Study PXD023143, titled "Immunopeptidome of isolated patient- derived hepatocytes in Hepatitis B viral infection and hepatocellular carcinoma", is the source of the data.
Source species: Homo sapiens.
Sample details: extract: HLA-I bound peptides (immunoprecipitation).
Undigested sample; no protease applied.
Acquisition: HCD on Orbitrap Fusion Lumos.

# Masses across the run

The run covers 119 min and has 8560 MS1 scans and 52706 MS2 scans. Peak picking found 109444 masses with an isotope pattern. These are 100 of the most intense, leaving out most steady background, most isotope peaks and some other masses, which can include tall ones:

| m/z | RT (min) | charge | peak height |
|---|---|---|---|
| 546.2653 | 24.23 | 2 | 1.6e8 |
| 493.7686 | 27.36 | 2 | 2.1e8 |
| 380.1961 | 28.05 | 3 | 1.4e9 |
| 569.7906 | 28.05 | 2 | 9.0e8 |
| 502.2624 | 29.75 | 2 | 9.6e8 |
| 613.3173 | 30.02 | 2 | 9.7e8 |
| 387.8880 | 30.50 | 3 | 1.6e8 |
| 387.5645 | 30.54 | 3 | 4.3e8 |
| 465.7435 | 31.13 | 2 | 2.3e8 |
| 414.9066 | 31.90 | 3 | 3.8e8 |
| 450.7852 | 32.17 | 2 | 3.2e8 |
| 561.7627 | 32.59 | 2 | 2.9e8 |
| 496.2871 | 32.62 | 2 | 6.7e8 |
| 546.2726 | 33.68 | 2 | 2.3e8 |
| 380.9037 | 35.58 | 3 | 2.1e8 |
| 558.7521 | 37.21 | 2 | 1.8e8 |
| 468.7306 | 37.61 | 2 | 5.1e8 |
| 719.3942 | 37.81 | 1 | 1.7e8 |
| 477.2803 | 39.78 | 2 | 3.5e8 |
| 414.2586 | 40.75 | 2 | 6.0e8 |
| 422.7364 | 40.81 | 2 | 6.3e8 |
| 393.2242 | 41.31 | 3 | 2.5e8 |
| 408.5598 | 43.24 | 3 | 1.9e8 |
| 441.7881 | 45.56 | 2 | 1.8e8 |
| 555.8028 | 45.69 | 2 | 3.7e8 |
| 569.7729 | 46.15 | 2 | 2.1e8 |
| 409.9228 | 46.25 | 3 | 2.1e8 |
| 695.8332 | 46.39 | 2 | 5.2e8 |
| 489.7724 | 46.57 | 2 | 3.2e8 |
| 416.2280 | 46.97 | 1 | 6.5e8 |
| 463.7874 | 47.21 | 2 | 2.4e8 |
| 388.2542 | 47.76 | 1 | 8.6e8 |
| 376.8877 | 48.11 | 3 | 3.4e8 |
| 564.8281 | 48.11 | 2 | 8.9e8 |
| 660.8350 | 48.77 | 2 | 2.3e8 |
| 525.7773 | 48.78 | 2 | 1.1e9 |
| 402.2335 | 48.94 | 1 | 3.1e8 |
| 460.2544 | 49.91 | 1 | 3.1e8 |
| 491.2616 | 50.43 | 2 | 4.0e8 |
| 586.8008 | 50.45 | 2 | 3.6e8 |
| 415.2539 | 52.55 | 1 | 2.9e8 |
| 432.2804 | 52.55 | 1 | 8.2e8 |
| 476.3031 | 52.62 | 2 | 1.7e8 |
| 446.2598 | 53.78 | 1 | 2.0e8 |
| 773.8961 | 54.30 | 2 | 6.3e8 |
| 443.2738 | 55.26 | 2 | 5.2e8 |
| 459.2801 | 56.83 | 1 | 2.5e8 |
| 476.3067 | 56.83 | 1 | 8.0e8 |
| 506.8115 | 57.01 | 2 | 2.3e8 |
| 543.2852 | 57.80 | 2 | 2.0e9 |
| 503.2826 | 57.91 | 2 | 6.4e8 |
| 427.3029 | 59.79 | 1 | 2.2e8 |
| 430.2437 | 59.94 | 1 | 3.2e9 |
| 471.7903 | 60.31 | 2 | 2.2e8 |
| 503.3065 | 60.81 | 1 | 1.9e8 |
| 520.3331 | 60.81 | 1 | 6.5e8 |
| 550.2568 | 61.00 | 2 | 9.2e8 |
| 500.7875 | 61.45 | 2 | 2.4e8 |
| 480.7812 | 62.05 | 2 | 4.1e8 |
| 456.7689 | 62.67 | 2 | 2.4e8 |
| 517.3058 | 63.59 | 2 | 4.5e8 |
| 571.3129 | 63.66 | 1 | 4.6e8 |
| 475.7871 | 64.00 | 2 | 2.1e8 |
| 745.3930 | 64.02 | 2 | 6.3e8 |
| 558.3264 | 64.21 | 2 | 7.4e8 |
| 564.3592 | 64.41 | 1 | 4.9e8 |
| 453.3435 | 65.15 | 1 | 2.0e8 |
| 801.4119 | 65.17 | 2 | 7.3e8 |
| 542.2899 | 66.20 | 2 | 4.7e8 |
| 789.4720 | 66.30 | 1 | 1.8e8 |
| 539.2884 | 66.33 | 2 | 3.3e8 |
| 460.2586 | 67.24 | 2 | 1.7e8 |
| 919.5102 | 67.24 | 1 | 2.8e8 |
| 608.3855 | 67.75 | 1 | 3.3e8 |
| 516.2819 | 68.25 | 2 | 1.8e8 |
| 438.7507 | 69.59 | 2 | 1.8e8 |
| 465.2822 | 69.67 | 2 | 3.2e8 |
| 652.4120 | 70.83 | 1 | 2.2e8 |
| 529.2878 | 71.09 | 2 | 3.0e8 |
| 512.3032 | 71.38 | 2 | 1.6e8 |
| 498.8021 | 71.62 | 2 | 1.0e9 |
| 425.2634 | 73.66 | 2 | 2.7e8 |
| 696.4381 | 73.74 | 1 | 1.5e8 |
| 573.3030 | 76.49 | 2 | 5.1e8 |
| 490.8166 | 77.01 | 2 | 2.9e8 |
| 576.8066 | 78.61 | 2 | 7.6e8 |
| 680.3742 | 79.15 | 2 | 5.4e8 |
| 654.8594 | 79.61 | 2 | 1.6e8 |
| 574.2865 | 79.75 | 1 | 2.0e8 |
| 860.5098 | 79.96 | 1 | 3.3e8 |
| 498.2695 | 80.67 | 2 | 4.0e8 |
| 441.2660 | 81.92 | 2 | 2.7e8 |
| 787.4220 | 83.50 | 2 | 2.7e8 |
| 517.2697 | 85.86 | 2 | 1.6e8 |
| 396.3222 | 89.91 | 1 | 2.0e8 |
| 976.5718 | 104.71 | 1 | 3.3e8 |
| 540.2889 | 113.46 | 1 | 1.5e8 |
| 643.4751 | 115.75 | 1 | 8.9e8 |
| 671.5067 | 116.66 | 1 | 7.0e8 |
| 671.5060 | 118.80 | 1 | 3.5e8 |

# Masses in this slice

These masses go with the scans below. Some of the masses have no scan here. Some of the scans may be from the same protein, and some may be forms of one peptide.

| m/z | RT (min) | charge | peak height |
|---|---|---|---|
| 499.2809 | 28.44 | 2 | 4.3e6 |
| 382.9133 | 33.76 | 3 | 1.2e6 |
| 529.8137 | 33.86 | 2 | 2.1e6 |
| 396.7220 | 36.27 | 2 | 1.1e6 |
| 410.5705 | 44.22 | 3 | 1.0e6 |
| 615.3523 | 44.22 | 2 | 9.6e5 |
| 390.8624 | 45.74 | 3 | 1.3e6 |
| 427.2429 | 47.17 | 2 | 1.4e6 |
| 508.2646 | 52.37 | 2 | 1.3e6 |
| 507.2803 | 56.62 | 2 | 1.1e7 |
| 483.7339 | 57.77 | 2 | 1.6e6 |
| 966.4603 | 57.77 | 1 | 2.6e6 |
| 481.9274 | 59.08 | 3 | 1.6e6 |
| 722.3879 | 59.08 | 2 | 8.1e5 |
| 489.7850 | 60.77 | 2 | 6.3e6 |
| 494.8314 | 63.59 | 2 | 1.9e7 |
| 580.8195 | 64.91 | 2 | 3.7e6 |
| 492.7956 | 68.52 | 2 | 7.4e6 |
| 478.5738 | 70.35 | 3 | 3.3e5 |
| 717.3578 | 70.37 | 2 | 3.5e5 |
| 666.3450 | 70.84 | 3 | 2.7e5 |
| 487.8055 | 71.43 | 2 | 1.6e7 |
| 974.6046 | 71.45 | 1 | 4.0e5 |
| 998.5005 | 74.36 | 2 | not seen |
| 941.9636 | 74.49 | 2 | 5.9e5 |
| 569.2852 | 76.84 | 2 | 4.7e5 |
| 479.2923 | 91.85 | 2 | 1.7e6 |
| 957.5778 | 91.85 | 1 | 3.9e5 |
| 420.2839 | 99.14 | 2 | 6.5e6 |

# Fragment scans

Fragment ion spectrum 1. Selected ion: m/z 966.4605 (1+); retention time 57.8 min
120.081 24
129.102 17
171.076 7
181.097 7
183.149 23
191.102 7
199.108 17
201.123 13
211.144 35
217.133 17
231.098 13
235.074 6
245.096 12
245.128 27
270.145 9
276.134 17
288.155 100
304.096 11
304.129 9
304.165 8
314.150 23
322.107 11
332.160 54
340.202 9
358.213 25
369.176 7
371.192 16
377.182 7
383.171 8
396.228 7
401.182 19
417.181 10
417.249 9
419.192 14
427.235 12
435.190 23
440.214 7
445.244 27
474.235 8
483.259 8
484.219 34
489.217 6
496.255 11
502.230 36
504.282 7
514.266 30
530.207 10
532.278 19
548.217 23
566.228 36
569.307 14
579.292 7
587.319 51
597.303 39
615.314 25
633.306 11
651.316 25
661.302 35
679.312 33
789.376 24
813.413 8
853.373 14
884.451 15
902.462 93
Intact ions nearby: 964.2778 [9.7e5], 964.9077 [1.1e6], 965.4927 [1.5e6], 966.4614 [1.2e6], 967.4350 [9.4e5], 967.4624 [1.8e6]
Candidate peptides:
  LPFSSM(ox)PTA (confident, 99%)
Marked peaks:
120.081 24 immonium F
129.102 17 ?
171.076 7 ?
181.097 7 ?
183.149 23 a2
191.102 7 y2
199.108 17 ?
201.123 13 ?
211.144 35 b2
217.133 17 ?
231.098 13 ?
235.074 6 ?
245.096 12 ?
245.128 27 ?
270.145 9 y3-H2O
276.134 17 ?
288.155 100 y3
304.096 11 int(SSM(ox)-H2O)
304.129 9 ?
304.165 8 ?
314.150 23 int(PFS-H2O)
322.107 11 int(SSM(ox))
332.160 54 int(PFS)
340.202 9 ?
358.213 25 b3
369.176 7 ?
371.192 16 y4-CH4SO
377.182 7 ?
383.171 8 ?
396.228 7 ?
401.182 19 ?
417.181 10 y4-H2O
417.249 9 a4
419.192 14 int(PFSS)
427.235 12 b4-H2O
435.190 23 y4
440.214 7 ?
445.244 27 b4
474.235 8 ?
483.259 8 ?
484.219 34 ?
489.217 6 ?
496.255 11 ?
502.230 36 ?
504.282 7 a5
514.266 30 b5-H2O
530.207 10 ?
532.278 19 b5
548.217 23 ?
566.228 36 int(PFSSM(ox))
569.307 14 ?
579.292 7 ?
587.319 51 ?
597.303 39 ?
615.314 25 b6-CH4SO
633.306 11 ?
651.316 25 a6
661.302 35 b6-H2O
679.312 33 b6
789.376 24 y8-CH4SO
813.413 8 b8-CH4SO
853.373 14 y8
884.451 15 ?
902.462 93 p-CH4SO

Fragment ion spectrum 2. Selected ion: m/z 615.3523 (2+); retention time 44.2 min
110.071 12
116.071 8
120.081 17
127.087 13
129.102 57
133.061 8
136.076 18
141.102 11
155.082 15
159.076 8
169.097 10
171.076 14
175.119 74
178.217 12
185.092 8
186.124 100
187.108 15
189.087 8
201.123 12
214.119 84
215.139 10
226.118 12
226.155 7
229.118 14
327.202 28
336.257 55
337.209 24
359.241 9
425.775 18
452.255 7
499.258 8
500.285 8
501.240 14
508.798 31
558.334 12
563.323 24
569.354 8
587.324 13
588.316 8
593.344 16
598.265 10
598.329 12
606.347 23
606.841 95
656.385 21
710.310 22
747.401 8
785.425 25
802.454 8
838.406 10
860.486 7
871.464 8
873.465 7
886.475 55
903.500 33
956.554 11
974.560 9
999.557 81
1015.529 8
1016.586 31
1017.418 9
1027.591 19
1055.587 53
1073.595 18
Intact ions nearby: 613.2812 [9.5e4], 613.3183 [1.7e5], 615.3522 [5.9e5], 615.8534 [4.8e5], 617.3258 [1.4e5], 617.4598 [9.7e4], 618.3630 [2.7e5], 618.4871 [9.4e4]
Candidate peptides:
  NVLTESARIAR (confident, 99%)
Marked peaks:
110.071 12 ?
116.071 8 ?
120.081 17 ?
127.087 13 ?
129.102 57 ?
133.061 8 ?
136.076 18 ?
141.102 11 ?
155.082 15 ?
159.076 8 int(SA)
169.097 10 ?
171.076 14 ?
175.119 74 y1
178.217 12 ?
185.092 8 ?
186.124 100 a2
187.108 15 ?
189.087 8 ?
201.123 12 ?
214.119 84 b2
215.139 10 int(LT)
226.118 12 ?
226.155 7 ?
229.118 14 ?
327.202 28 b3
336.257 55 ?
337.209 24 y6 2+
359.241 9 y3
425.775 18 ?
452.255 7 y8 2+
499.258 8 ?
500.285 8 y9-NH3 2+
501.240 14 ?
508.798 31 y9 2+
558.334 12 y10 2+
563.323 24 ?
569.354 8 y5-NH3
587.324 13 ?
588.316 8 ?
593.344 16 ?
598.265 10 ?
598.329 12 ?
606.347 23 p-H2O 2+
606.841 95 p-NH3 2+
656.385 21 y6-NH3
710.310 22 ?
747.401 8 ?
785.425 25 y7-NH3
802.454 8 y7
838.406 10 ?
860.486 7 ?
871.464 8 b8
873.465 7 ?
886.475 55 y8-NH3
903.500 33 y8
956.554 11 ?
974.560 9 ?
999.557 81 y9-NH3
1015.529 8 ?
1016.586 31 y9
1017.418 9 ?
1027.591 19 a10
1055.587 53 b10
1073.595 18 ?

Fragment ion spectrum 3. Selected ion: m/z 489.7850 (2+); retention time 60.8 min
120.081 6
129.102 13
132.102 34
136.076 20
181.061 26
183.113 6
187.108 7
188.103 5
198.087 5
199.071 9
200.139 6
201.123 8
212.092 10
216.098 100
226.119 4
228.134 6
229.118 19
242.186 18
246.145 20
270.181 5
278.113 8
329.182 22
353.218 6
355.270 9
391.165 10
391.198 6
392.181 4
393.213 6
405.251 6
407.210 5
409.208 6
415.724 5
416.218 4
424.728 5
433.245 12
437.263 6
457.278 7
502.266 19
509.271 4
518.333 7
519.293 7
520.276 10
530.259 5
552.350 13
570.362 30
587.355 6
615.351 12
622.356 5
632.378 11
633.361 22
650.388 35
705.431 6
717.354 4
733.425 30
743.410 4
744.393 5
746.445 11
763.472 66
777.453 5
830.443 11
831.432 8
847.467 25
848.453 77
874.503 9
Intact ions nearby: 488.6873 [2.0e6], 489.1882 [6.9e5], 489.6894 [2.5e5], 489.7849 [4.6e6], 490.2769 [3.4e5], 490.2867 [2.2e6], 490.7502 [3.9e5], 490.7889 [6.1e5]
Candidate peptides:
  SQIKLYNI (confident, 99%)
Marked peaks:
120.081 6 ?
129.102 13 ?
132.102 34 y1
136.076 20 immonium Y
181.061 26 ?
183.113 6 ?
187.108 7 ?
188.103 5 a2
198.087 5 b2-H2O
199.071 9 b2-NH3
200.139 6 ?
201.123 8 ?
212.092 10 ?
216.098 100 b2
226.119 4 ?
228.134 6 y2-H2O
229.118 19 y2-NH3
242.186 18 int(IK)
246.145 20 y2
270.181 5 ?
278.113 8 int(YN)
329.182 22 b3
353.218 6 ?
355.270 9 int(IKL)
391.165 10 ?
391.198 6 y3-H2O
392.181 4 y3-NH3
393.213 6 ?
405.251 6 int(KLY)
407.210 5 ?
409.208 6 y3
415.724 5 b7-NH3 2+
416.218 4 ?
424.728 5 ?
433.245 12 ?
437.263 6 ?
457.278 7 b4
502.266 19 ?
509.271 4 ?
518.333 7 int(IKLY)
519.293 7 int(KLYN)
520.276 10 ?
530.259 5 ?
552.350 13 b5-H2O
570.362 30 b5
587.355 6 ?
615.351 12 ?
622.356 5 ?
632.378 11 ?
633.361 22 y5-NH3
650.388 35 y5
705.431 6 a6
717.354 4 ?
733.425 30 b6
743.410 4 ?
744.393 5 ?
746.445 11 y6-NH3
763.472 66 y6
777.453 5 ?
830.443 11 b7-NH3
831.432 8 ?
847.467 25 b7
848.453 77 ?
874.503 9 y7-NH3

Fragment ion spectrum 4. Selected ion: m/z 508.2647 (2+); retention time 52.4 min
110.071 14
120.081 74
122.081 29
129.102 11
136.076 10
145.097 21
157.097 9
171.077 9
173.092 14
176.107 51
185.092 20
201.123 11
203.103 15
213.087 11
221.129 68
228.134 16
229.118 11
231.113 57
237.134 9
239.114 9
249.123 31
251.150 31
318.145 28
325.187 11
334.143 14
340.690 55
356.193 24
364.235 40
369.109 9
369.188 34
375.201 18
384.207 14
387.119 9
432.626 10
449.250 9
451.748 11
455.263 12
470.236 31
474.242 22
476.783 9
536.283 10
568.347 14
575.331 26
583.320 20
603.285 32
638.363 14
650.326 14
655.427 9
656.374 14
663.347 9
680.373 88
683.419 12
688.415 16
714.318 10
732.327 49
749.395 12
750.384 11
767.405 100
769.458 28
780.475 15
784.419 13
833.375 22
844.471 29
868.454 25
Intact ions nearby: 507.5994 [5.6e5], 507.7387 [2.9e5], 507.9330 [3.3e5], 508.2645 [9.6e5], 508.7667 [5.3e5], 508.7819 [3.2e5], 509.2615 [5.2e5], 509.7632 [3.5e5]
Candidate peptides:
  FTSPLTHNV (confident, 99%)
Marked peaks:
110.071 14 immonium H
120.081 74 immonium F
122.081 29 ?
129.102 11 ?
136.076 10 ?
145.097 21 ?
157.097 9 int(SP-CO)
171.077 9 ?
173.092 14 ?
176.107 51 ?
185.092 20 int(SP)
201.123 11 ?
203.103 15 ?
213.087 11 ?
221.129 68 a2
228.134 16 ?
229.118 11 ?
231.113 57 b2-H2O
237.134 9 ?
239.114 9 int(TH)
249.123 31 b2
251.150 31 ?
318.145 28 b3-H2O
325.187 11 ?
334.143 14 ?
340.690 55 y6 2+
356.193 24 ?
364.235 40 ?
369.109 9 ?
369.188 34 y3
375.201 18 y7-H2O 2+
384.207 14 y7 2+
387.119 9 ?
432.626 10 ?
449.250 9 int(PLTH)
451.748 11 ?
455.263 12 ?
470.236 31 y4
474.242 22 ?
476.783 9 ?
536.283 10 ?
568.347 14 ?
575.331 26 ?
583.320 20 y5
603.285 32 ?
638.363 14 ?
650.326 14 ?
655.427 9 ?
656.374 14 ?
663.347 9 y6-NH3
680.373 88 y6
683.419 12 ?
688.415 16 ?
714.318 10 ?
732.327 49 ?
749.395 12 y7-H2O
750.384 11 y7-NH3
767.405 100 y7
769.458 28 ?
780.475 15 ?
784.419 13 ?
833.375 22 ?
844.471 29 ?
868.454 25 y8

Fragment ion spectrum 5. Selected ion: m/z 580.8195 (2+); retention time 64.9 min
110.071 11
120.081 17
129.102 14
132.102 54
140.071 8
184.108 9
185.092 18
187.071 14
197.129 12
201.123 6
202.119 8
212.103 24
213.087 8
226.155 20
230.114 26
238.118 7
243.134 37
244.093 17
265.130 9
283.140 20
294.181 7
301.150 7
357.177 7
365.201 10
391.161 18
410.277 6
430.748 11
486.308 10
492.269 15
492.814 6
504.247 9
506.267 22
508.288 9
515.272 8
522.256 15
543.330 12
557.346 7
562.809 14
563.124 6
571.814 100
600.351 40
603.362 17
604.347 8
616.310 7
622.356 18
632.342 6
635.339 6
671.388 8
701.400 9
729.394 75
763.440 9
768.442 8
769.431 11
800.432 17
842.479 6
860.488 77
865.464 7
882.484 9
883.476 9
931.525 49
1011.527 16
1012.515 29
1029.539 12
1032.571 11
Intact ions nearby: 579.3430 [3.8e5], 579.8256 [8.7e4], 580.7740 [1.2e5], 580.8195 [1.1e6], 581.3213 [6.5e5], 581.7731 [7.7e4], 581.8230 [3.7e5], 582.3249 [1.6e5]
Candidate peptides:
  QTAPKIFGGEI (confident, 99%)
Marked peaks:
110.071 11 ?
120.081 17 immonium F
129.102 14 ?
132.102 54 y1
140.071 8 ?
184.108 9 ?
185.092 18 ?
187.071 14 int(GE)
197.129 12 ?
201.123 6 ?
202.119 8 a2
212.103 24 b2-H2O
213.087 8 b2-NH3
226.155 20 int(PK)
230.114 26 b2
238.118 7 ?
243.134 37 y2-H2O
244.093 17 int(GGE)
265.130 9 ?
283.140 20 b3-H2O
294.181 7 ?
301.150 7 b3
357.177 7 y4-H2O
365.201 10 ?
391.161 18 int(FGGE)
410.277 6 int(APKI)
430.748 11 y8 2+
486.308 10 int(PKIF)
492.269 15 ?
492.814 6 ?
504.247 9 y5-H2O
506.267 22 b10-H2O 2+
508.288 9 b5-H2O
515.272 8 b10 2+
522.256 15 y5
543.330 12 int(PKIFG)
557.346 7 ?
562.809 14 ?
563.124 6 ?
571.814 100 p-H2O 2+
600.351 40 int(PKIFGG)
603.362 17 ?
604.347 8 ?
616.310 7 ?
622.356 18 b6-NH3
632.342 6 ?
635.339 6 y6
671.388 8 ?
701.400 9 ?
729.394 75 ?
763.440 9 y7
768.442 8 b7-H2O
769.431 11 b7-NH3
800.432 17 ?
842.479 6 y8-H2O
860.488 77 y8
865.464 7 ?
882.484 9 b9-H2O
883.476 9 b9-NH3
931.525 49 y9
1011.527 16 b10-H2O
1012.515 29 b10-NH3
1029.539 12 b10
1032.571 11 y10

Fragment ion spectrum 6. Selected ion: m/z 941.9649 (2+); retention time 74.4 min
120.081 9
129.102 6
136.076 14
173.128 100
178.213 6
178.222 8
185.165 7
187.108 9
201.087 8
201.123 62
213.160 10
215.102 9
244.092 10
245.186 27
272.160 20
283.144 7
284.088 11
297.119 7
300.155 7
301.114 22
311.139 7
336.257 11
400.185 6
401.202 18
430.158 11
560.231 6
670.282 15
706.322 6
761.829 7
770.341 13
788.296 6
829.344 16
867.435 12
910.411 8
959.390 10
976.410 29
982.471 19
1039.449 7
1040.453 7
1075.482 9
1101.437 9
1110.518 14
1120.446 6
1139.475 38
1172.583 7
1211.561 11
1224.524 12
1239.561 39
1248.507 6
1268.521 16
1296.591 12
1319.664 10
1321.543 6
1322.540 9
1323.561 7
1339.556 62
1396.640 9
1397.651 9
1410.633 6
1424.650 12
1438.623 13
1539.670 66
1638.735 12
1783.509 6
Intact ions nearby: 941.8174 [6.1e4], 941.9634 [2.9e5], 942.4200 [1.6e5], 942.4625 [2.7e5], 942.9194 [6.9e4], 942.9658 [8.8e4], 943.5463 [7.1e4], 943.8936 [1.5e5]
Candidate peptides:
  TVAEYFRDQEGQDVLL (confident, 99%)
Marked peaks:
120.081 9 immonium F
129.102 6 ?
136.076 14 immonium Y
173.128 100 a2
178.213 6 ?
178.222 8 ?
185.165 7 int(VL-CO)
187.108 9 int(DV-CO)
201.087 8 int(AE)
201.123 62 b2
213.160 10 int(VL)
215.102 9 int(DV)
244.092 10 int(DQ)
245.186 27 y2
272.160 20 b3
283.144 7 int(YF-CO)
284.088 11 ?
297.119 7 ?
300.155 7 int(VAE)
301.114 22 int(GQD)
311.139 7 int(YF)
336.257 11 ?
400.185 6 int(GQDV)
401.202 18 b4
430.158 11 int(DQEG)
560.231 6 ?
670.282 15 ?
706.322 6 ?
761.829 7 b13-NH3 2+
770.341 13 b13 2+
788.296 6 ?
829.344 16 ?
867.435 12 b7
910.411 8 ?
959.390 10 ?
976.410 29 ?
982.471 19 b8
1039.449 7 ?
1040.453 7 ?
1075.482 9 ?
1101.437 9 ?
1110.518 14 b9
1120.446 6 ?
1139.475 38 ?
1172.583 7 y10
1211.561 11 a10
1224.524 12 ?
1239.561 39 b10
1248.507 6 ?
1268.521 16 ?
1296.591 12 b11
1319.664 10 y11
1321.543 6 ?
1322.540 9 ?
1323.561 7 ?
1339.556 62 ?
1396.640 9 a12
1397.651 9 a12 13C
1410.633 6 ?
1424.650 12 b12
1438.623 13 ?
1539.670 66 b13
1638.735 12 b14
1783.509 6 ?

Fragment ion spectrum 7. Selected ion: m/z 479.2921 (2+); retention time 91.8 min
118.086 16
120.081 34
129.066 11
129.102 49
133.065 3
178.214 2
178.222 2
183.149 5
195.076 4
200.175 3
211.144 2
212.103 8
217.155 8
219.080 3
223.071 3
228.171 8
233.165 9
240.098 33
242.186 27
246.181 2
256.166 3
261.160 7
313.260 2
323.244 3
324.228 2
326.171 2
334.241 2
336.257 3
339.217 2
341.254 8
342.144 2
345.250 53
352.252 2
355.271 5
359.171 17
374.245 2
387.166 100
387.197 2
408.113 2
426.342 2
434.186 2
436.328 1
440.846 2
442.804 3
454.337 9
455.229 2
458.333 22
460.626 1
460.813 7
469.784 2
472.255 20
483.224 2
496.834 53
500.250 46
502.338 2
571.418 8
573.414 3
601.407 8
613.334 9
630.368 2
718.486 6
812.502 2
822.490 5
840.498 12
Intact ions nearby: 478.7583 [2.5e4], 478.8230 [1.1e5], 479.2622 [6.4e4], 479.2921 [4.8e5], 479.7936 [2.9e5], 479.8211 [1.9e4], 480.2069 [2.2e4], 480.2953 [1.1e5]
Candidate peptides:
  (pyro)-QQFLLKVV (confident, 99%)
Marked peaks:
118.086 16 y1
120.081 34 immonium F
129.066 11 ?
129.102 49 ?
133.065 3 ?
178.214 2 ?
178.222 2 ?
183.149 5 ?
195.076 4 ?
200.175 3 int(KV-CO)
211.144 2 ?
212.103 8 a2
217.155 8 y2
219.080 3 ?
223.071 3 b2-NH3
228.171 8 int(KV)
233.165 9 int(FL-CO)
240.098 33 b2
242.186 27 int(LK)
246.181 2 ?
256.166 3 ?
261.160 7 int(FL)
313.260 2 ?
323.244 3 ?
324.228 2 ?
326.171 2 ?
334.241 2 ?
336.257 3 ?
339.217 2 ?
341.254 8 int(LKV)
342.144 2 ?
345.250 53 y3
352.252 2 ?
355.271 5 int(LLK)
359.171 17 a3
374.245 2 int(FLL)
387.166 100 b3
387.197 2 ?
408.113 2 ?
426.342 2 ?
434.186 2 ?
436.328 1 ?
440.846 2 ?
442.804 3 ?
454.337 9 int(LLKV)
455.229 2 ?
458.333 22 y4
460.626 1 ?
460.813 7 ?
469.784 2 ?
472.255 20 a4
483.224 2 b4-NH3
496.834 53 ?
500.250 46 b4
502.338 2 int(FLLK)
571.418 8 y5
573.414 3 ?
601.407 8 ?
613.334 9 b5
630.368 2 ?
718.486 6 y6
812.502 2 a7
822.490 5 b7-H2O
840.498 12 b7

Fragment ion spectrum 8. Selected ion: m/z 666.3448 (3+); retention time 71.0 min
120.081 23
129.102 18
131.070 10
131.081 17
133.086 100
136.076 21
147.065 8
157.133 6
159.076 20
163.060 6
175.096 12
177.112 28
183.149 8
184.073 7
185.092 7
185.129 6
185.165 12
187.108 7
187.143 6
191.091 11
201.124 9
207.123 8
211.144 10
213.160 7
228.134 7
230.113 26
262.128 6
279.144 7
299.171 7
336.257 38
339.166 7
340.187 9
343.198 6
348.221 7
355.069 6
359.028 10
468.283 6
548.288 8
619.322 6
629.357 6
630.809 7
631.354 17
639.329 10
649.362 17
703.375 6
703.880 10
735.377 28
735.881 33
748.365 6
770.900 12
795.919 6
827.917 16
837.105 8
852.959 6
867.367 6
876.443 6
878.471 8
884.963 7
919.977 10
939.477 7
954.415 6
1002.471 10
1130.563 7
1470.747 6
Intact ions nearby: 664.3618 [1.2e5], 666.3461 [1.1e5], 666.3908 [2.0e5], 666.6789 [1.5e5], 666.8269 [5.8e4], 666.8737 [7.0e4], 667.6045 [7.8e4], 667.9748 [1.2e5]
Candidate peptides:
  SAALNAPIEKTDFGIFRM(ox) (fairly confident, 90%)
Marked peaks:
120.081 23 immonium F
129.102 18 ?
131.070 10 ?
131.081 17 a2
133.086 100 ?
136.076 21 ?
147.065 8 ?
157.133 6 ?
159.076 20 b2
163.060 6 ?
175.096 12 ?
177.112 28 ?
183.149 8 ?
184.073 7 ?
185.092 7 ?
185.129 6 ?
185.165 12 ?
187.108 7 ?
187.143 6 ?
191.091 11 ?
201.124 9 ?
207.123 8 ?
211.144 10 ?
213.160 7 ?
228.134 7 ?
230.113 26 b3
262.128 6 ?
279.144 7 ?
299.171 7 int(ALN)
336.257 38 ?
339.166 7 ?
340.187 9 int(PIE)
343.198 6 b4
348.221 7 ?
355.069 6 ?
359.028 10 ?
468.283 6 int(PIEK)
548.288 8 ?
619.322 6 ?
629.357 6 ?
630.809 7 ?
631.354 17 ?
639.329 10 y5
649.362 17 ?
703.375 6 y12-CH4SO 2+
703.880 10 y12-CH4SO 2+ 13C
735.377 28 y12 2+
735.881 33 y12 2+ 13C
748.365 6 ?
770.900 12 y13 2+
795.919 6 y14-CH4SO 2+
827.917 16 y14 2+
837.105 8 ?
852.959 6 ?
867.367 6 ?
876.443 6 ?
878.471 8 ?
884.963 7 ?
919.977 10 y16 2+
939.477 7 ?
954.415 6 ?
1002.471 10 y8
1130.563 7 y9
1470.747 6 ?

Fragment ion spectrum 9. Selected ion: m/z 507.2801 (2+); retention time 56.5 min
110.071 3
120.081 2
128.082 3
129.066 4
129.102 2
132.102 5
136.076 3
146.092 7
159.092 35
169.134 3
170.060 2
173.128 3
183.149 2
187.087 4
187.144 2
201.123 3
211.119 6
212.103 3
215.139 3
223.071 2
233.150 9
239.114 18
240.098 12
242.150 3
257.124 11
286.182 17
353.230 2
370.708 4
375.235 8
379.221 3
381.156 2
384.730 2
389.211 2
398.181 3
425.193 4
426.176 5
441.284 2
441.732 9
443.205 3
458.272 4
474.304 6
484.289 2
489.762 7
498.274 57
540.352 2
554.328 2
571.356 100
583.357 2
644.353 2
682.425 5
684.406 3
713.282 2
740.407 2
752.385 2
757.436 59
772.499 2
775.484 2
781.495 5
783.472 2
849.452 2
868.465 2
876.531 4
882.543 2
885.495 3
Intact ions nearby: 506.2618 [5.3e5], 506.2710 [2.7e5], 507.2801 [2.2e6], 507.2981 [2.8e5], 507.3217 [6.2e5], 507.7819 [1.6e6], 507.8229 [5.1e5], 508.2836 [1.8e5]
Candidate peptides:
  QQWPVRSI (confident, 99%)
Marked peaks:
110.071 3 ?
120.081 2 ?
128.082 3 ?
129.066 4 ?
129.102 2 ?
132.102 5 y1
136.076 3 ?
146.092 7 ?
159.092 35 immonium W
169.134 3 ?
170.060 2 ?
173.128 3 ?
183.149 2 ?
187.087 4 ?
187.144 2 ?
201.123 3 y2-H2O
211.119 6 ?
212.103 3 ?
215.139 3 ?
223.071 2 ?
233.150 9 ?
239.114 18 b2-H2O
240.098 12 b2-NH3
242.150 3 ?
257.124 11 b2
286.182 17 y5 2+
353.230 2 int(PVR)
370.708 4 y6-NH3 2+
375.235 8 y3
379.221 3 y6 2+
381.156 2 ?
384.730 2 ?
389.211 2 b6-H2O 2+
398.181 3 ?
425.193 4 b3-H2O
426.176 5 b3-NH3
441.284 2 ?
441.732 9 b7 2+
443.205 3 b3
458.272 4 ?
474.304 6 y4
484.289 2 ?
489.762 7 ?
498.274 57 p-H2O 2+
540.352 2 ?
554.328 2 y5-NH3
571.356 100 y5
583.357 2 ?
644.353 2 ?
682.425 5 ?
684.406 3 ?
713.282 2 ?
740.407 2 y6-NH3
752.385 2 ?
757.436 59 y6
772.499 2 ?
775.484 2 ?
781.495 5 ?
783.472 2 ?
849.452 2 ?
868.465 2 y7-NH3
876.531 4 ?
882.543 2 ?
885.495 3 y7
Probably co-isolated: LQNKVVVTI (2+), giving 233.150 y2, 242.150 b2, 484.289 b4, 583.357 b5, 682.425 b6, 781.495 b7, 882.543 b8

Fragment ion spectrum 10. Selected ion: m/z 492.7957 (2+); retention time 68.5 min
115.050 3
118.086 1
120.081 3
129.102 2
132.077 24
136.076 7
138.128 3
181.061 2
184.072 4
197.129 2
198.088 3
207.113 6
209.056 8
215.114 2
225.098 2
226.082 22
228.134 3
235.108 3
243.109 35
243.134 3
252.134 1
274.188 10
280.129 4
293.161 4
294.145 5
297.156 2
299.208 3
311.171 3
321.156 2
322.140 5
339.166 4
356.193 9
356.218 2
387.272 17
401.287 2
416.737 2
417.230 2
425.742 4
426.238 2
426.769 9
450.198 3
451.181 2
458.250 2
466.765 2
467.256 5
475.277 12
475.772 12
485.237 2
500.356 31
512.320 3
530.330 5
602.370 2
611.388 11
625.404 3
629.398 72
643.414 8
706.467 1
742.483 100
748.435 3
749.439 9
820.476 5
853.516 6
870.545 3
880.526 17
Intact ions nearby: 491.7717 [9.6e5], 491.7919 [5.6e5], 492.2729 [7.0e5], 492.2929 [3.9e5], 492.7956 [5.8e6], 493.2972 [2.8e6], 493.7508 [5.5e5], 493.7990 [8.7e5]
Candidate peptides:
  NQLELLRV (confident, 99%)
Marked peaks:
115.050 3 ?
118.086 1 y1
120.081 3 ?
129.102 2 ?
132.077 24 ?
136.076 7 ?
138.128 3 ?
181.061 2 ?
184.072 4 ?
197.129 2 ?
198.088 3 ?
207.113 6 ?
209.056 8 ?
215.114 2 a2
225.098 2 b2-H2O
226.082 22 b2-NH3
228.134 3 ?
235.108 3 ?
243.109 35 b2
243.134 3 int(LE)
252.134 1 ?
274.188 10 y2
280.129 4 ?
293.161 4 ?
294.145 5 ?
297.156 2 ?
299.208 3 ?
311.171 3 ?
321.156 2 ?
322.140 5 ?
339.166 4 b3-NH3
356.193 9 b3
356.218 2 int(LEL)
387.272 17 y3
401.287 2 ?
416.737 2 ?
417.230 2 ?
425.742 4 b7-NH3 2+
426.238 2 ?
426.769 9 y7-H2O 2+
450.198 3 ?
451.181 2 ?
458.250 2 ?
466.765 2 ?
467.256 5 ?
475.277 12 ?
475.772 12 ?
485.237 2 b4
500.356 31 y4
512.320 3 int(ELLR)
530.330 5 ?
602.370 2 ?
611.388 11 y5-H2O
625.404 3 ?
629.398 72 y5
643.414 8 ?
706.467 1 ?
742.483 100 y6
748.435 3 ?
749.439 9 ?
820.476 5 ?
853.516 6 y7-NH3
870.545 3 y7
880.526 17 ?

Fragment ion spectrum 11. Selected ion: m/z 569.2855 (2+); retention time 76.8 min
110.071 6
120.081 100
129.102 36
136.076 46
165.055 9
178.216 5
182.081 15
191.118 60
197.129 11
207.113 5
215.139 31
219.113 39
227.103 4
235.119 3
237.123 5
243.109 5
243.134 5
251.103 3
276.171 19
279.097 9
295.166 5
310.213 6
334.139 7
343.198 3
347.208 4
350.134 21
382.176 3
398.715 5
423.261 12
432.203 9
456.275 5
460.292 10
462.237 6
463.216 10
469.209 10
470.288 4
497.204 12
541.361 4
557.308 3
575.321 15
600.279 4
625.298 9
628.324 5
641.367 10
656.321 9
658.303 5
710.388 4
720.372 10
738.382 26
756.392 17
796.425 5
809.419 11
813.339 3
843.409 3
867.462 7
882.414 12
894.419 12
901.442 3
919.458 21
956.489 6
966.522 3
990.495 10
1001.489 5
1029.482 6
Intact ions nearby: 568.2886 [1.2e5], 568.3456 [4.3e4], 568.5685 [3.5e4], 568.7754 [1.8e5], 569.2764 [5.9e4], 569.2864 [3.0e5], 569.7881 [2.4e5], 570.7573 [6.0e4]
Candidate peptides:
  FAYDAFKIY (confident, 99%)
Marked peaks:
110.071 6 ?
120.081 100 immonium F
129.102 36 ?
136.076 46 immonium Y
165.055 9 ?
178.216 5 ?
182.081 15 y1
191.118 60 a2
197.129 11 ?
207.113 5 ?
215.139 31 ?
219.113 39 b2
227.103 4 ?
235.119 3 ?
237.123 5 ?
243.109 5 ?
243.134 5 ?
251.103 3 int(YD-CO)
276.171 19 int(FK)
279.097 9 int(YD)
295.166 5 y2
310.213 6 ?
334.139 7 int(DAF)
343.198 3 ?
347.208 4 int(AFK)
350.134 21 int(AYD)
382.176 3 b3
398.715 5 ?
423.261 12 y3
432.203 9 ?
456.275 5 ?
460.292 10 int(AFKI)
462.237 6 int(DAFK)
463.216 10 ?
469.209 10 a4
470.288 4 ?
497.204 12 b4
541.361 4 ?
557.308 3 ?
575.321 15 ?
600.279 4 ?
625.298 9 ?
628.324 5 ?
641.367 10 y5
656.321 9 ?
658.303 5 ?
710.388 4 ?
720.372 10 ?
738.382 26 y6-H2O
756.392 17 y6
796.425 5 ?
809.419 11 ?
813.339 3 ?
843.409 3 b7
867.462 7 ?
882.414 12 ?
894.419 12 ?
901.442 3 y7-H2O
919.458 21 y7
956.489 6 b8
966.522 3 ?
990.495 10 y8
1001.489 5 ?
1029.482 6 ?

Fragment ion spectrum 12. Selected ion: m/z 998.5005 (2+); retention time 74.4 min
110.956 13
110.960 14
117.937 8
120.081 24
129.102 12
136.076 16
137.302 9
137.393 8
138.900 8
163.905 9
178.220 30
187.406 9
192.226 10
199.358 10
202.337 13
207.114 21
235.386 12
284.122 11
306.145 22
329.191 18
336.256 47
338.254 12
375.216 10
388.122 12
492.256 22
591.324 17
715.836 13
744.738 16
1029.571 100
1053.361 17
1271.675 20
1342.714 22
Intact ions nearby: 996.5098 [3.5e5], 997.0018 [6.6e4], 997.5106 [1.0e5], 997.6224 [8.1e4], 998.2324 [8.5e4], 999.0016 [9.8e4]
Candidate peptides: none found

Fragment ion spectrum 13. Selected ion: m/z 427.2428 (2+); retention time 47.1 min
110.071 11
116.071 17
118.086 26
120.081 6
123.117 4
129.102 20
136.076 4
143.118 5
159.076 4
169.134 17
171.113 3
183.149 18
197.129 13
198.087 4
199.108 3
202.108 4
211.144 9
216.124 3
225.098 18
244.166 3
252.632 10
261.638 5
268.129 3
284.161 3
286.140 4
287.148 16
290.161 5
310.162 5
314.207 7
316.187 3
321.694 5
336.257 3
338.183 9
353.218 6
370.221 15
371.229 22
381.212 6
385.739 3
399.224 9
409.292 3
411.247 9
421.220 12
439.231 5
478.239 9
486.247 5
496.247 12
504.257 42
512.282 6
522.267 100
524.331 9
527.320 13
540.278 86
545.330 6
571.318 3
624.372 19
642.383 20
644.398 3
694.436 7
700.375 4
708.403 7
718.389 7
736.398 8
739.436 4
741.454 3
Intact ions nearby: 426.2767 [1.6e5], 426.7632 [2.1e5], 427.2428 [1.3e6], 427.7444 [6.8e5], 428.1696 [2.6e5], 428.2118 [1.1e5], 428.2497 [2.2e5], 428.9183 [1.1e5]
Candidate peptides:
  HSLTTPVV (leaning, 70%)
Marked peaks:
110.071 11 immonium H
116.071 17 ?
118.086 26 y1
120.081 6 ?
123.117 4 ?
129.102 20 ?
136.076 4 ?
143.118 5 ?
159.076 4 ?
169.134 17 int(PV-CO)
171.113 3 int(TP-CO)
183.149 18 ?
197.129 13 int(PV)
198.087 4 ?
199.108 3 int(TP)
202.108 4 ?
211.144 9 ?
216.124 3 ?
225.098 18 b2
244.166 3 ?
252.632 10 ?
261.638 5 b5-H2O 2+
268.129 3 ?
284.161 3 ?
286.140 4 ?
287.148 16 ?
290.161 5 ?
310.162 5 b6-H2O 2+
314.207 7 y3
316.187 3 int(LTT)
321.694 5 ?
336.257 3 ?
338.183 9 b3
353.218 6 ?
370.221 15 ?
371.229 22 ?
381.212 6 ?
385.739 3 ?
399.224 9 int(TTPV)
409.292 3 ?
411.247 9 ?
421.220 12 b4-H2O
439.231 5 b4
478.239 9 ?
486.247 5 ?
496.247 12 ?
504.257 42 ?
512.282 6 a5
522.267 100 b5-H2O
524.331 9 ?
527.320 13 ?
540.278 86 b5
545.330 6 ?
571.318 3 ?
624.372 19 ?
642.383 20 ?
644.398 3 ?
694.436 7 ?
700.375 4 ?
708.403 7 a7
718.389 7 b7-H2O
736.398 8 b7
739.436 4 ?
741.454 3 ?

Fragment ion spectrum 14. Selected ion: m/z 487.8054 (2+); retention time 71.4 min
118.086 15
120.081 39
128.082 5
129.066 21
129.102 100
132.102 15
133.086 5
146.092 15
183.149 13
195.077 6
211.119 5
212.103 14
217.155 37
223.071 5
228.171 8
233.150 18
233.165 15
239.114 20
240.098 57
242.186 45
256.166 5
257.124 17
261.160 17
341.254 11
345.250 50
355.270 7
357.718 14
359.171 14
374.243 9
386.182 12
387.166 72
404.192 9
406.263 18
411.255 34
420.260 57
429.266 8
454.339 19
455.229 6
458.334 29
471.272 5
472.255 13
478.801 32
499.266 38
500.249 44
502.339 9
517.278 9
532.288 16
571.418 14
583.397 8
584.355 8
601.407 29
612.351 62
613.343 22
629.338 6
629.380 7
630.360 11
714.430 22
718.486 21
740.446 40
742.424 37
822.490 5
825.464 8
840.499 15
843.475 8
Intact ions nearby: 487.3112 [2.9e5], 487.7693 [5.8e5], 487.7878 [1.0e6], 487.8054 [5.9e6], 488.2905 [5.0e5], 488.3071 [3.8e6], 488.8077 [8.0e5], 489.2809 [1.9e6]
Against scan 7, this peptide measures about 17.03 Da heavier. Recurring here: that scan's y1, y2, y3, y4, y5 and y6. Shifted by that mass: that scan's b2 to 257.124, b3 to 404.192, b4 to 517.278, b5 to 630.360.
Candidate peptides:
  QQFLLKVV (confident, 99%)
Marked peaks:
118.086 15 y1
120.081 39 immonium F
128.082 5 ?
129.066 21 ?
129.102 100 ?
132.102 15 ?
133.086 5 ?
146.092 15 ?
183.149 13 ?
195.077 6 ?
211.119 5 ?
212.103 14 ?
217.155 37 y2
223.071 5 ?
228.171 8 int(KV)
233.150 18 ?
233.165 15 int(FL-CO)
239.114 20 b2-H2O
240.098 57 b2-NH3
242.186 45 int(LK)
256.166 5 ?
257.124 17 b2
261.160 17 int(FL)
341.254 11 int(LKV)
345.250 50 y3
355.270 7 int(LLK)
357.718 14 ?
359.171 14 ?
374.243 9 int(FLL)
386.182 12 b3-H2O
387.166 72 b3-NH3
404.192 9 b3
406.263 18 ?
411.255 34 ?
420.260 57 b7-H2O 2+
429.266 8 b7 2+
454.339 19 int(LLKV)
455.229 6 ?
458.334 29 y4
471.272 5 ?
472.255 13 ?
478.801 32 p-H2O 2+
499.266 38 b4-H2O
500.249 44 b4-NH3
502.339 9 int(FLLK)
517.278 9 b4
532.288 16 ?
571.418 14 y5
583.397 8 ?
584.355 8 ?
601.407 29 ?
612.351 62 b5-H2O
613.343 22 ?
629.338 6 ?
629.380 7 ?
630.360 11 b5
714.430 22 ?
718.486 21 y6
740.446 40 b6-H2O
742.424 37 ?
822.490 5 ?
825.464 8 ?
840.499 15 b7-NH3
843.475 8 ?

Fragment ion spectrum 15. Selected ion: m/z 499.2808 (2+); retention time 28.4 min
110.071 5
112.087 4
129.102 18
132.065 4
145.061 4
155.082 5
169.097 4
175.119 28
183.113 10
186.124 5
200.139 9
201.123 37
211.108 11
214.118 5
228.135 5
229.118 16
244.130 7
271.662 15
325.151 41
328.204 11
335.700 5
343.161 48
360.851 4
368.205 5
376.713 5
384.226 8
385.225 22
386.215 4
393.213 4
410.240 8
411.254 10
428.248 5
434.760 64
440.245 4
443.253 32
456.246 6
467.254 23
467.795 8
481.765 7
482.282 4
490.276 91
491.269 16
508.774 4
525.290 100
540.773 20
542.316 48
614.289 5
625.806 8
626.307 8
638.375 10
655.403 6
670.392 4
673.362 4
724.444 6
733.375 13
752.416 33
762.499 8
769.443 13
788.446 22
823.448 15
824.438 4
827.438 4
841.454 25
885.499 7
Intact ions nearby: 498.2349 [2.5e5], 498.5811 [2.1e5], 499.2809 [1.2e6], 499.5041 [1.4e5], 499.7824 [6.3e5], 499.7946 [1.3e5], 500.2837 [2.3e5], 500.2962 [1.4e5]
Candidate peptides:
  EVNIPNRR (confident, 99%)
Marked peaks:
110.071 5 ?
112.087 4 immonium R-NH3
129.102 18 ?
132.065 4 ?
145.061 4 ?
155.082 5 ?
169.097 4 ?
175.119 28 y1
183.113 10 ?
186.124 5 int(VN-CO)
200.139 9 int(NI-CO)
201.123 37 a2
211.108 11 b2-H2O
214.118 5 int(VN)
228.135 5 int(NI)
229.118 16 b2
244.130 7 ?
271.662 15 y4 2+
325.151 41 b3-H2O
328.204 11 y5 2+
335.700 5 ?
343.161 48 b3
360.851 4 ?
368.205 5 int(PNR)
376.713 5 y6-NH3 2+
384.226 8 ?
385.225 22 y6 2+
386.215 4 ?
393.213 4 ?
410.240 8 ?
411.254 10 ?
428.248 5 a4
434.760 64 y7 2+
440.245 4 ?
443.253 32 ?
456.246 6 b4
467.254 23 ?
467.795 8 ?
481.765 7 ?
482.282 4 ?
490.276 91 p-H2O 2+
491.269 16 ?
508.774 4 ?
525.290 100 y4-NH3
540.773 20 ?
542.316 48 y4
614.289 5 ?
625.806 8 ?
626.307 8 ?
638.375 10 y5-NH3
655.403 6 y5
670.392 4 ?
673.362 4 ?
724.444 6 ?
733.375 13 ?
752.416 33 y6-NH3
762.499 8 ?
769.443 13 y6
788.446 22 ?
823.448 15 b7
824.438 4 ?
827.438 4 ?
841.454 25 ?
885.499 7 ?

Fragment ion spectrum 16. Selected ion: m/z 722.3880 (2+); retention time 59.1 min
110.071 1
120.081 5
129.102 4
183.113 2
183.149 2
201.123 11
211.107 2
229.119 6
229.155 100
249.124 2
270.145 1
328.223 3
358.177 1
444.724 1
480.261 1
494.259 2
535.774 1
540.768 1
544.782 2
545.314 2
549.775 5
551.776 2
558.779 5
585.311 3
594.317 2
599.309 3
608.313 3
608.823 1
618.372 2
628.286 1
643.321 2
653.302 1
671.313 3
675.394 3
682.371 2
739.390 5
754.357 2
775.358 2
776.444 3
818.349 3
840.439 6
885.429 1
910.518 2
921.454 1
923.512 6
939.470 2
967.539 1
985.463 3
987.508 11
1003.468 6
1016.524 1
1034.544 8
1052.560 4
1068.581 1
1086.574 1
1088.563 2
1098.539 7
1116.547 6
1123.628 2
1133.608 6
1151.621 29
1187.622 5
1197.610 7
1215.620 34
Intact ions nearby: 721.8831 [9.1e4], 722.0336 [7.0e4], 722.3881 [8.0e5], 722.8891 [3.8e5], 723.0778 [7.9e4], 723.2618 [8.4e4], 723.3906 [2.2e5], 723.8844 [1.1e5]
Candidate peptides:
  EVFTGHM(ox)GKLVPL (confident, 99%)
Marked peaks:
110.071 1 immonium H
120.081 5 immonium F
129.102 4 ?
183.113 2 ?
183.149 2 ?
201.123 11 a2
211.107 2 b2-H2O
229.119 6 b2
229.155 100 y2
249.124 2 int(FT)
270.145 1 ?
328.223 3 y3
358.177 1 b3-H2O
444.724 1 ?
480.261 1 ?
494.259 2 ?
535.774 1 ?
540.768 1 ?
544.782 2 ?
545.314 2 ?
549.775 5 b10-H2O 2+
551.776 2 ?
558.779 5 b10 2+
585.311 3 ?
594.317 2 ?
599.309 3 b11-H2O 2+
608.313 3 b11 2+
608.823 1 ?
618.372 2 ?
628.286 1 ?
643.321 2 a6
653.302 1 b6-H2O
671.313 3 b6
675.394 3 ?
682.371 2 ?
739.390 5 ?
754.357 2 b7-CH4SO
775.358 2 ?
776.444 3 ?
818.349 3 b7
840.439 6 ?
885.429 1 ?
910.518 2 y8
921.454 1 ?
923.512 6 ?
939.470 2 b9-CH4SO
967.539 1 y9
985.463 3 b9-H2O
987.508 11 ?
1003.468 6 b9
1016.524 1 ?
1034.544 8 ?
1052.560 4 ?
1068.581 1 y10
1086.574 1 ?
1088.563 2 a10
1098.539 7 b10-H2O
1116.547 6 b10
1123.628 2 ?
1133.608 6 ?
1151.621 29 b11-CH4SO
1187.622 5 a11
1197.610 7 b11-H2O
1215.620 34 b11

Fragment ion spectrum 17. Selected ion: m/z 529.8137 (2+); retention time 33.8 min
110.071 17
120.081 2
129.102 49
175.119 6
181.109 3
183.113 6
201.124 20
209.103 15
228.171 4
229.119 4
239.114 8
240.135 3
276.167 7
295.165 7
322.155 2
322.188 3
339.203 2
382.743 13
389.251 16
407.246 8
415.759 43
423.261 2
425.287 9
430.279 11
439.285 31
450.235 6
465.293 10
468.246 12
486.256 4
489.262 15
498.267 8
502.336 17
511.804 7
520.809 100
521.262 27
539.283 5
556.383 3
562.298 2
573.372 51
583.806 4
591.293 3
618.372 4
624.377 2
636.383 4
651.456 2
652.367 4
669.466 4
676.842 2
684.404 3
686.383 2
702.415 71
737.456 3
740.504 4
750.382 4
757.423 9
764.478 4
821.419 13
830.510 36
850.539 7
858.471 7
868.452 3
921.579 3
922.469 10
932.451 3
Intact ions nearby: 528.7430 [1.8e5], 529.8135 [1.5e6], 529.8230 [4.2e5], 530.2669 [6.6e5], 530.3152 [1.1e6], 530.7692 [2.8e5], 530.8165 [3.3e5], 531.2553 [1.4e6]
Candidate peptides:
  EVKEAIITR (confident, 99%)
Marked peaks:
110.071 17 ?
120.081 2 ?
129.102 49 ?
175.119 6 y1
181.109 3 ?
183.113 6 ?
201.124 20 a2
209.103 15 ?
228.171 4 int(VK)
229.119 4 b2
239.114 8 ?
240.135 3 ?
276.167 7 y2
295.165 7 ?
322.155 2 ?
322.188 3 ?
339.203 2 b3-H2O
382.743 13 ?
389.251 16 y3
407.246 8 y7-NH3 2+
415.759 43 y7 2+
423.261 2 ?
425.287 9 ?
430.279 11 ?
439.285 31 ?
450.235 6 ?
465.293 10 y8 2+
468.246 12 b4-H2O
486.256 4 b4
489.262 15 ?
498.267 8 ?
502.336 17 y4
511.804 7 ?
520.809 100 p-H2O 2+
521.262 27 ?
539.283 5 b5-H2O
556.383 3 ?
562.298 2 ?
573.372 51 y5
583.806 4 ?
591.293 3 ?
618.372 4 ?
624.377 2 ?
636.383 4 ?
651.456 2 ?
652.367 4 b6-H2O
669.466 4 ?
676.842 2 ?
684.404 3 y6-H2O
686.383 2 ?
702.415 71 y6
737.456 3 ?
740.504 4 ?
750.382 4 ?
757.423 9 ?
764.478 4 ?
821.419 13 ?
830.510 36 y7
850.539 7 ?
858.471 7 ?
868.452 3 ?
921.579 3 ?
922.469 10 ?
932.451 3 ?
Probably co-isolated: HAIKSVKIY (2+), giving 209.103 b2, 295.165 y2, 322.188 b3, 423.261 y3, 636.383 b6, 737.456 y6, 764.478 b7, 850.539 y7, 921.579 y8

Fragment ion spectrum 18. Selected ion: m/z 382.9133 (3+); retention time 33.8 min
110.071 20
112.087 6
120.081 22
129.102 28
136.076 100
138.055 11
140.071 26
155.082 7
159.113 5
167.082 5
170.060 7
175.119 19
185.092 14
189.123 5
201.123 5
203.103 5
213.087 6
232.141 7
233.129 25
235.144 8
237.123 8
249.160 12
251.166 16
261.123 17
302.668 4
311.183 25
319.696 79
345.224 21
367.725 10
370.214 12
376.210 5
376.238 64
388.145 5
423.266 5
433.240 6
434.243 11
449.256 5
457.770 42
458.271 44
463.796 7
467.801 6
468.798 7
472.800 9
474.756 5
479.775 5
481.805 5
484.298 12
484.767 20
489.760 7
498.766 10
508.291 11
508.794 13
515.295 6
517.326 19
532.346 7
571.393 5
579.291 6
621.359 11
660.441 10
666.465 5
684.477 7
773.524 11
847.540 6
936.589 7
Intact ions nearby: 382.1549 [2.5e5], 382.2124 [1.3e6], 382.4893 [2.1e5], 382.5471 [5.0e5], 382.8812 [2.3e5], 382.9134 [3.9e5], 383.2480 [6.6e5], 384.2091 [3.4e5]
Candidate peptides:
  IPYLKKSKVA (confident, 99%)
Marked peaks:
110.071 20 ?
112.087 6 ?
120.081 22 ?
129.102 28 ?
136.076 100 immonium Y
138.055 11 ?
140.071 26 ?
155.082 7 ?
159.113 5 y3 2+
167.082 5 ?
170.060 7 ?
175.119 19 ?
185.092 14 ?
189.123 5 y2
201.123 5 ?
203.103 5 ?
213.087 6 ?
232.141 7 ?
233.129 25 ?
235.144 8 ?
237.123 8 ?
249.160 12 ?
251.166 16 ?
261.123 17 ?
302.668 4 ?
311.183 25 ?
319.696 79 ?
345.224 21 ?
367.725 10 ?
370.214 12 ?
376.210 5 ?
376.238 64 ?
388.145 5 ?
423.266 5 ?
433.240 6 ?
434.243 11 ?
449.256 5 ?
457.770 42 ?
458.271 44 ?
463.796 7 ?
467.801 6 ?
468.798 7 y8 2+
472.800 9 ?
474.756 5 ?
479.775 5 ?
481.805 5 ?
484.298 12 ?
484.767 20 ?
489.760 7 ?
498.766 10 ?
508.291 11 ?
508.794 13 ?
515.295 6 ?
517.326 19 y9 2+
532.346 7 y5
571.393 5 ?
579.291 6 ?
621.359 11 ?
660.441 10 y6
666.465 5 ?
684.477 7 ?
773.524 11 y7
847.540 6 ?
936.589 7 y8

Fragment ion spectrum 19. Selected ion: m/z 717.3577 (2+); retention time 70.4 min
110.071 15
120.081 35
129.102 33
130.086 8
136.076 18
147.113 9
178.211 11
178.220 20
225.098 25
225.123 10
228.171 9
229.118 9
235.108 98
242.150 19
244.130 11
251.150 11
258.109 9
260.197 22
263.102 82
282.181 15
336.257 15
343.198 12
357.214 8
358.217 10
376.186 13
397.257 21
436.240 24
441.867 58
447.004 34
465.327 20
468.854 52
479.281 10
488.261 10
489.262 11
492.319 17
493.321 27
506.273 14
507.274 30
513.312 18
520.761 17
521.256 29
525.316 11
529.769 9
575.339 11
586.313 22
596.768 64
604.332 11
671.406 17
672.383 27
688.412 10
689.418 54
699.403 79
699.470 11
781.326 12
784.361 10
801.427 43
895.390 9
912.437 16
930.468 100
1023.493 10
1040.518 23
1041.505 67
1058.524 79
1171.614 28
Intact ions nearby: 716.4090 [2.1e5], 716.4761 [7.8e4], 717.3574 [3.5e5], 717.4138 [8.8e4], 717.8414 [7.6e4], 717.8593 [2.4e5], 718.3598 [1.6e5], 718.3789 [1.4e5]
Candidate peptides:
  DFIQEEFQHLK (confident, 99%)
Marked peaks:
110.071 15 immonium H
120.081 35 immonium F
129.102 33 y1-H2O
130.086 8 y1-NH3
136.076 18 ?
147.113 9 y1
178.211 11 ?
178.220 20 ?
225.098 25 ?
225.123 10 ?
228.171 9 ?
229.118 9 ?
235.108 98 a2
242.150 19 int(IQ)
244.130 11 ?
251.150 11 int(HL)
258.109 9 int(QE)
260.197 22 y2
263.102 82 b2
282.181 15 ?
336.257 15 ?
343.198 12 ?
357.214 8 ?
358.217 10 ?
376.186 13 b3
397.257 21 y3
436.240 24 ?
441.867 58 ?
447.004 34 ?
465.327 20 ?
468.854 52 ?
479.281 10 ?
488.261 10 ?
489.262 11 ?
492.319 17 ?
493.321 27 ?
506.273 14 ?
507.274 30 ?
513.312 18 ?
520.761 17 y8-H2O 2+
521.256 29 y8-NH3 2+
525.316 11 y4
529.769 9 y8 2+
575.339 11 ?
586.313 22 y9 2+
596.768 64 ?
604.332 11 ?
671.406 17 ?
672.383 27 y5
688.412 10 ?
689.418 54 ?
699.403 79 ?
699.470 11 ?
781.326 12 ?
784.361 10 ?
801.427 43 y6
895.390 9 ?
912.437 16 ?
930.468 100 y7
1023.493 10 ?
1040.518 23 y8-H2O
1041.505 67 y8-NH3
1058.524 79 y8
1171.614 28 y9

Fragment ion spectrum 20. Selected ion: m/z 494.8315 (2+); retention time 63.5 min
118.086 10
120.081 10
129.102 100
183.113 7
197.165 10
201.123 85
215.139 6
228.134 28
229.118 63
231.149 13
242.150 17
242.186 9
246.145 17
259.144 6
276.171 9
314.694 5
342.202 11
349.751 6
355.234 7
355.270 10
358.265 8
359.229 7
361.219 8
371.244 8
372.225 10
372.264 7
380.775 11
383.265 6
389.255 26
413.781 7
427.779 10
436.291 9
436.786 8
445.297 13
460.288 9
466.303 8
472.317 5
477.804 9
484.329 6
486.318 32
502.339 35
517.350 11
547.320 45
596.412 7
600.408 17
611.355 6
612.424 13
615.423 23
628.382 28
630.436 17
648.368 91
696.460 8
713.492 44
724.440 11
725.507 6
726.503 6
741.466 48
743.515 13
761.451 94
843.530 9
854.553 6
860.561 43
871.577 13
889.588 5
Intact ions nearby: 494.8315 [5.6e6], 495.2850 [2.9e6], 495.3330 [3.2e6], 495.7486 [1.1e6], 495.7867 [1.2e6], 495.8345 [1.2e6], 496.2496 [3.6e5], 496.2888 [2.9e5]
Candidate peptides:
  KFLKILQV (confident, 99%)
Marked peaks:
118.086 10 y1
120.081 10 immonium F
129.102 100 ?
183.113 7 ?
197.165 10 ?
201.123 85 ?
215.139 6 ?
228.134 28 y2-H2O
229.118 63 y2-NH3
231.149 13 ?
242.150 17 ?
242.186 9 ?
246.145 17 y2
259.144 6 b2-NH3
276.171 9 b2
314.694 5 ?
342.202 11 y3-NH3
349.751 6 ?
355.234 7 int(ILQ)
355.270 10 int(LKI)
358.265 8 ?
359.229 7 y3
361.219 8 ?
371.244 8 b3-H2O
372.225 10 b3-NH3
372.264 7 b6 2+
380.775 11 ?
383.265 6 ?
389.255 26 b3
413.781 7 ?
427.779 10 b7-NH3 2+
436.291 9 b7 2+
436.786 8 ?
445.297 13 ?
460.288 9 ?
466.303 8 ?
472.317 5 y4
477.804 9 ?
484.329 6 ?
486.318 32 p-NH3 2+
502.339 35 int(FLKI)
517.350 11 b4
547.320 45 ?
596.412 7 ?
600.408 17 y5
611.355 6 ?
612.424 13 b5-H2O
615.423 23 ?
628.382 28 ?
630.436 17 b5
648.368 91 ?
696.460 8 y6-NH3
713.492 44 y6
724.440 11 ?
725.507 6 b6-H2O
726.503 6 ?
741.466 48 ?
743.515 13 b6
761.451 94 ?
843.530 9 y7-NH3
854.553 6 b7-NH3
860.561 43 y7
871.577 13 b7
889.588 5 ?

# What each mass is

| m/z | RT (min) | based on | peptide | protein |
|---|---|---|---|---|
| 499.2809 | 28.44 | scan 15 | EVNIPNRR | MAT2B |
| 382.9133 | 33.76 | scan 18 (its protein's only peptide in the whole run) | IPYLKKSKVA | HSDL2 (rests on one peptide) |
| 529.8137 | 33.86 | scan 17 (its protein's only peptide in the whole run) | EVKEAIITR | REL (rests on one peptide) |
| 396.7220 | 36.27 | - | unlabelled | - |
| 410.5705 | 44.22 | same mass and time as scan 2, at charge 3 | NVLTESARIAR | GATD3 |
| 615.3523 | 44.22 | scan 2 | NVLTESARIAR | GATD3 |
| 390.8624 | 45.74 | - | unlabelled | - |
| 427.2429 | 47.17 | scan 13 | HSLTTPVV (uncertain) | MEF2D, if the peptide is right |
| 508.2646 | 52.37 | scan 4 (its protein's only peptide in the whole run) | FTSPLTHNV | SLC35C1 (rests on one peptide) |
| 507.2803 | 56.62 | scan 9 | QQWPVRSI | XPO6 |
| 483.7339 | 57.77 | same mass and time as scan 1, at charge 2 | LPFSSM(ox)PTA | MEF2D |
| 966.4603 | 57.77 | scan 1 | LPFSSM(ox)PTA | MEF2D |
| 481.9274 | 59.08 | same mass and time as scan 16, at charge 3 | EVFTGHM(ox)GKLVPL | ATP5F1B |
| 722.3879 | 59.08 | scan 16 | EVFTGHM(ox)GKLVPL | ATP5F1B |
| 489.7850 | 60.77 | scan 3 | SQIKLYNI | XPO6 |
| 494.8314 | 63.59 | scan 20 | KFLKILQV | XPO6 |
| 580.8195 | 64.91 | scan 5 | QTAPKIFGGEI | P4HB |
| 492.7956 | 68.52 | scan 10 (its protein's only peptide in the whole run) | NQLELLRV | RRS1 (rests on one peptide) |
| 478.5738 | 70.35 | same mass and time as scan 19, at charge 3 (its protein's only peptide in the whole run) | DFIQEEFQHLK | TAFAZZIN (rests on one peptide) |
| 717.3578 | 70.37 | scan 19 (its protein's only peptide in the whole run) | DFIQEEFQHLK | TAFAZZIN (rests on one peptide) |
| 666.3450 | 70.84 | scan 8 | SAALNAPIEKTDFGIFRM(ox) | MCCC2 |
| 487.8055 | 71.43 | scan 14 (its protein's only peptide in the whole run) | QQFLLKVV | RAB3GAP2 (rests on one peptide) |
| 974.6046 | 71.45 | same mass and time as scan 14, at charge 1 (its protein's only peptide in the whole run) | QQFLLKVV | RAB3GAP2 (rests on one peptide) |
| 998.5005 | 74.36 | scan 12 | unlabelled | - |
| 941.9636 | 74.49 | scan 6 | TVAEYFRDQEGQDVLL | ATP5F1B |
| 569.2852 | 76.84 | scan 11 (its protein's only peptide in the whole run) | FAYDAFKIY | CMTM5 (rests on one peptide) |
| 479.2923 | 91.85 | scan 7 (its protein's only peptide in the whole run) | (pyro)-QQFLLKVV | RAB3GAP2 (rests on one peptide) |
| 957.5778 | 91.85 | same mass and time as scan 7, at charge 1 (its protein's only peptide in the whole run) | (pyro)-QQFLLKVV | RAB3GAP2 (rests on one peptide) |
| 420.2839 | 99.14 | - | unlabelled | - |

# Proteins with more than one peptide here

- Scans 3, 9 and 20: 3 peptides of Exportin-6 (XPO6, Q96QU8). These scans cover residues 598-605, 742-749 and 891-898 of its 1125 residues.
- Scans 6 and 16: 2 peptides of ATP synthase F(1) complex subunit beta, mitochondrial (ATP5F1B, P06576). These scans cover residues 288-303 and 472-484 of its 529 residues.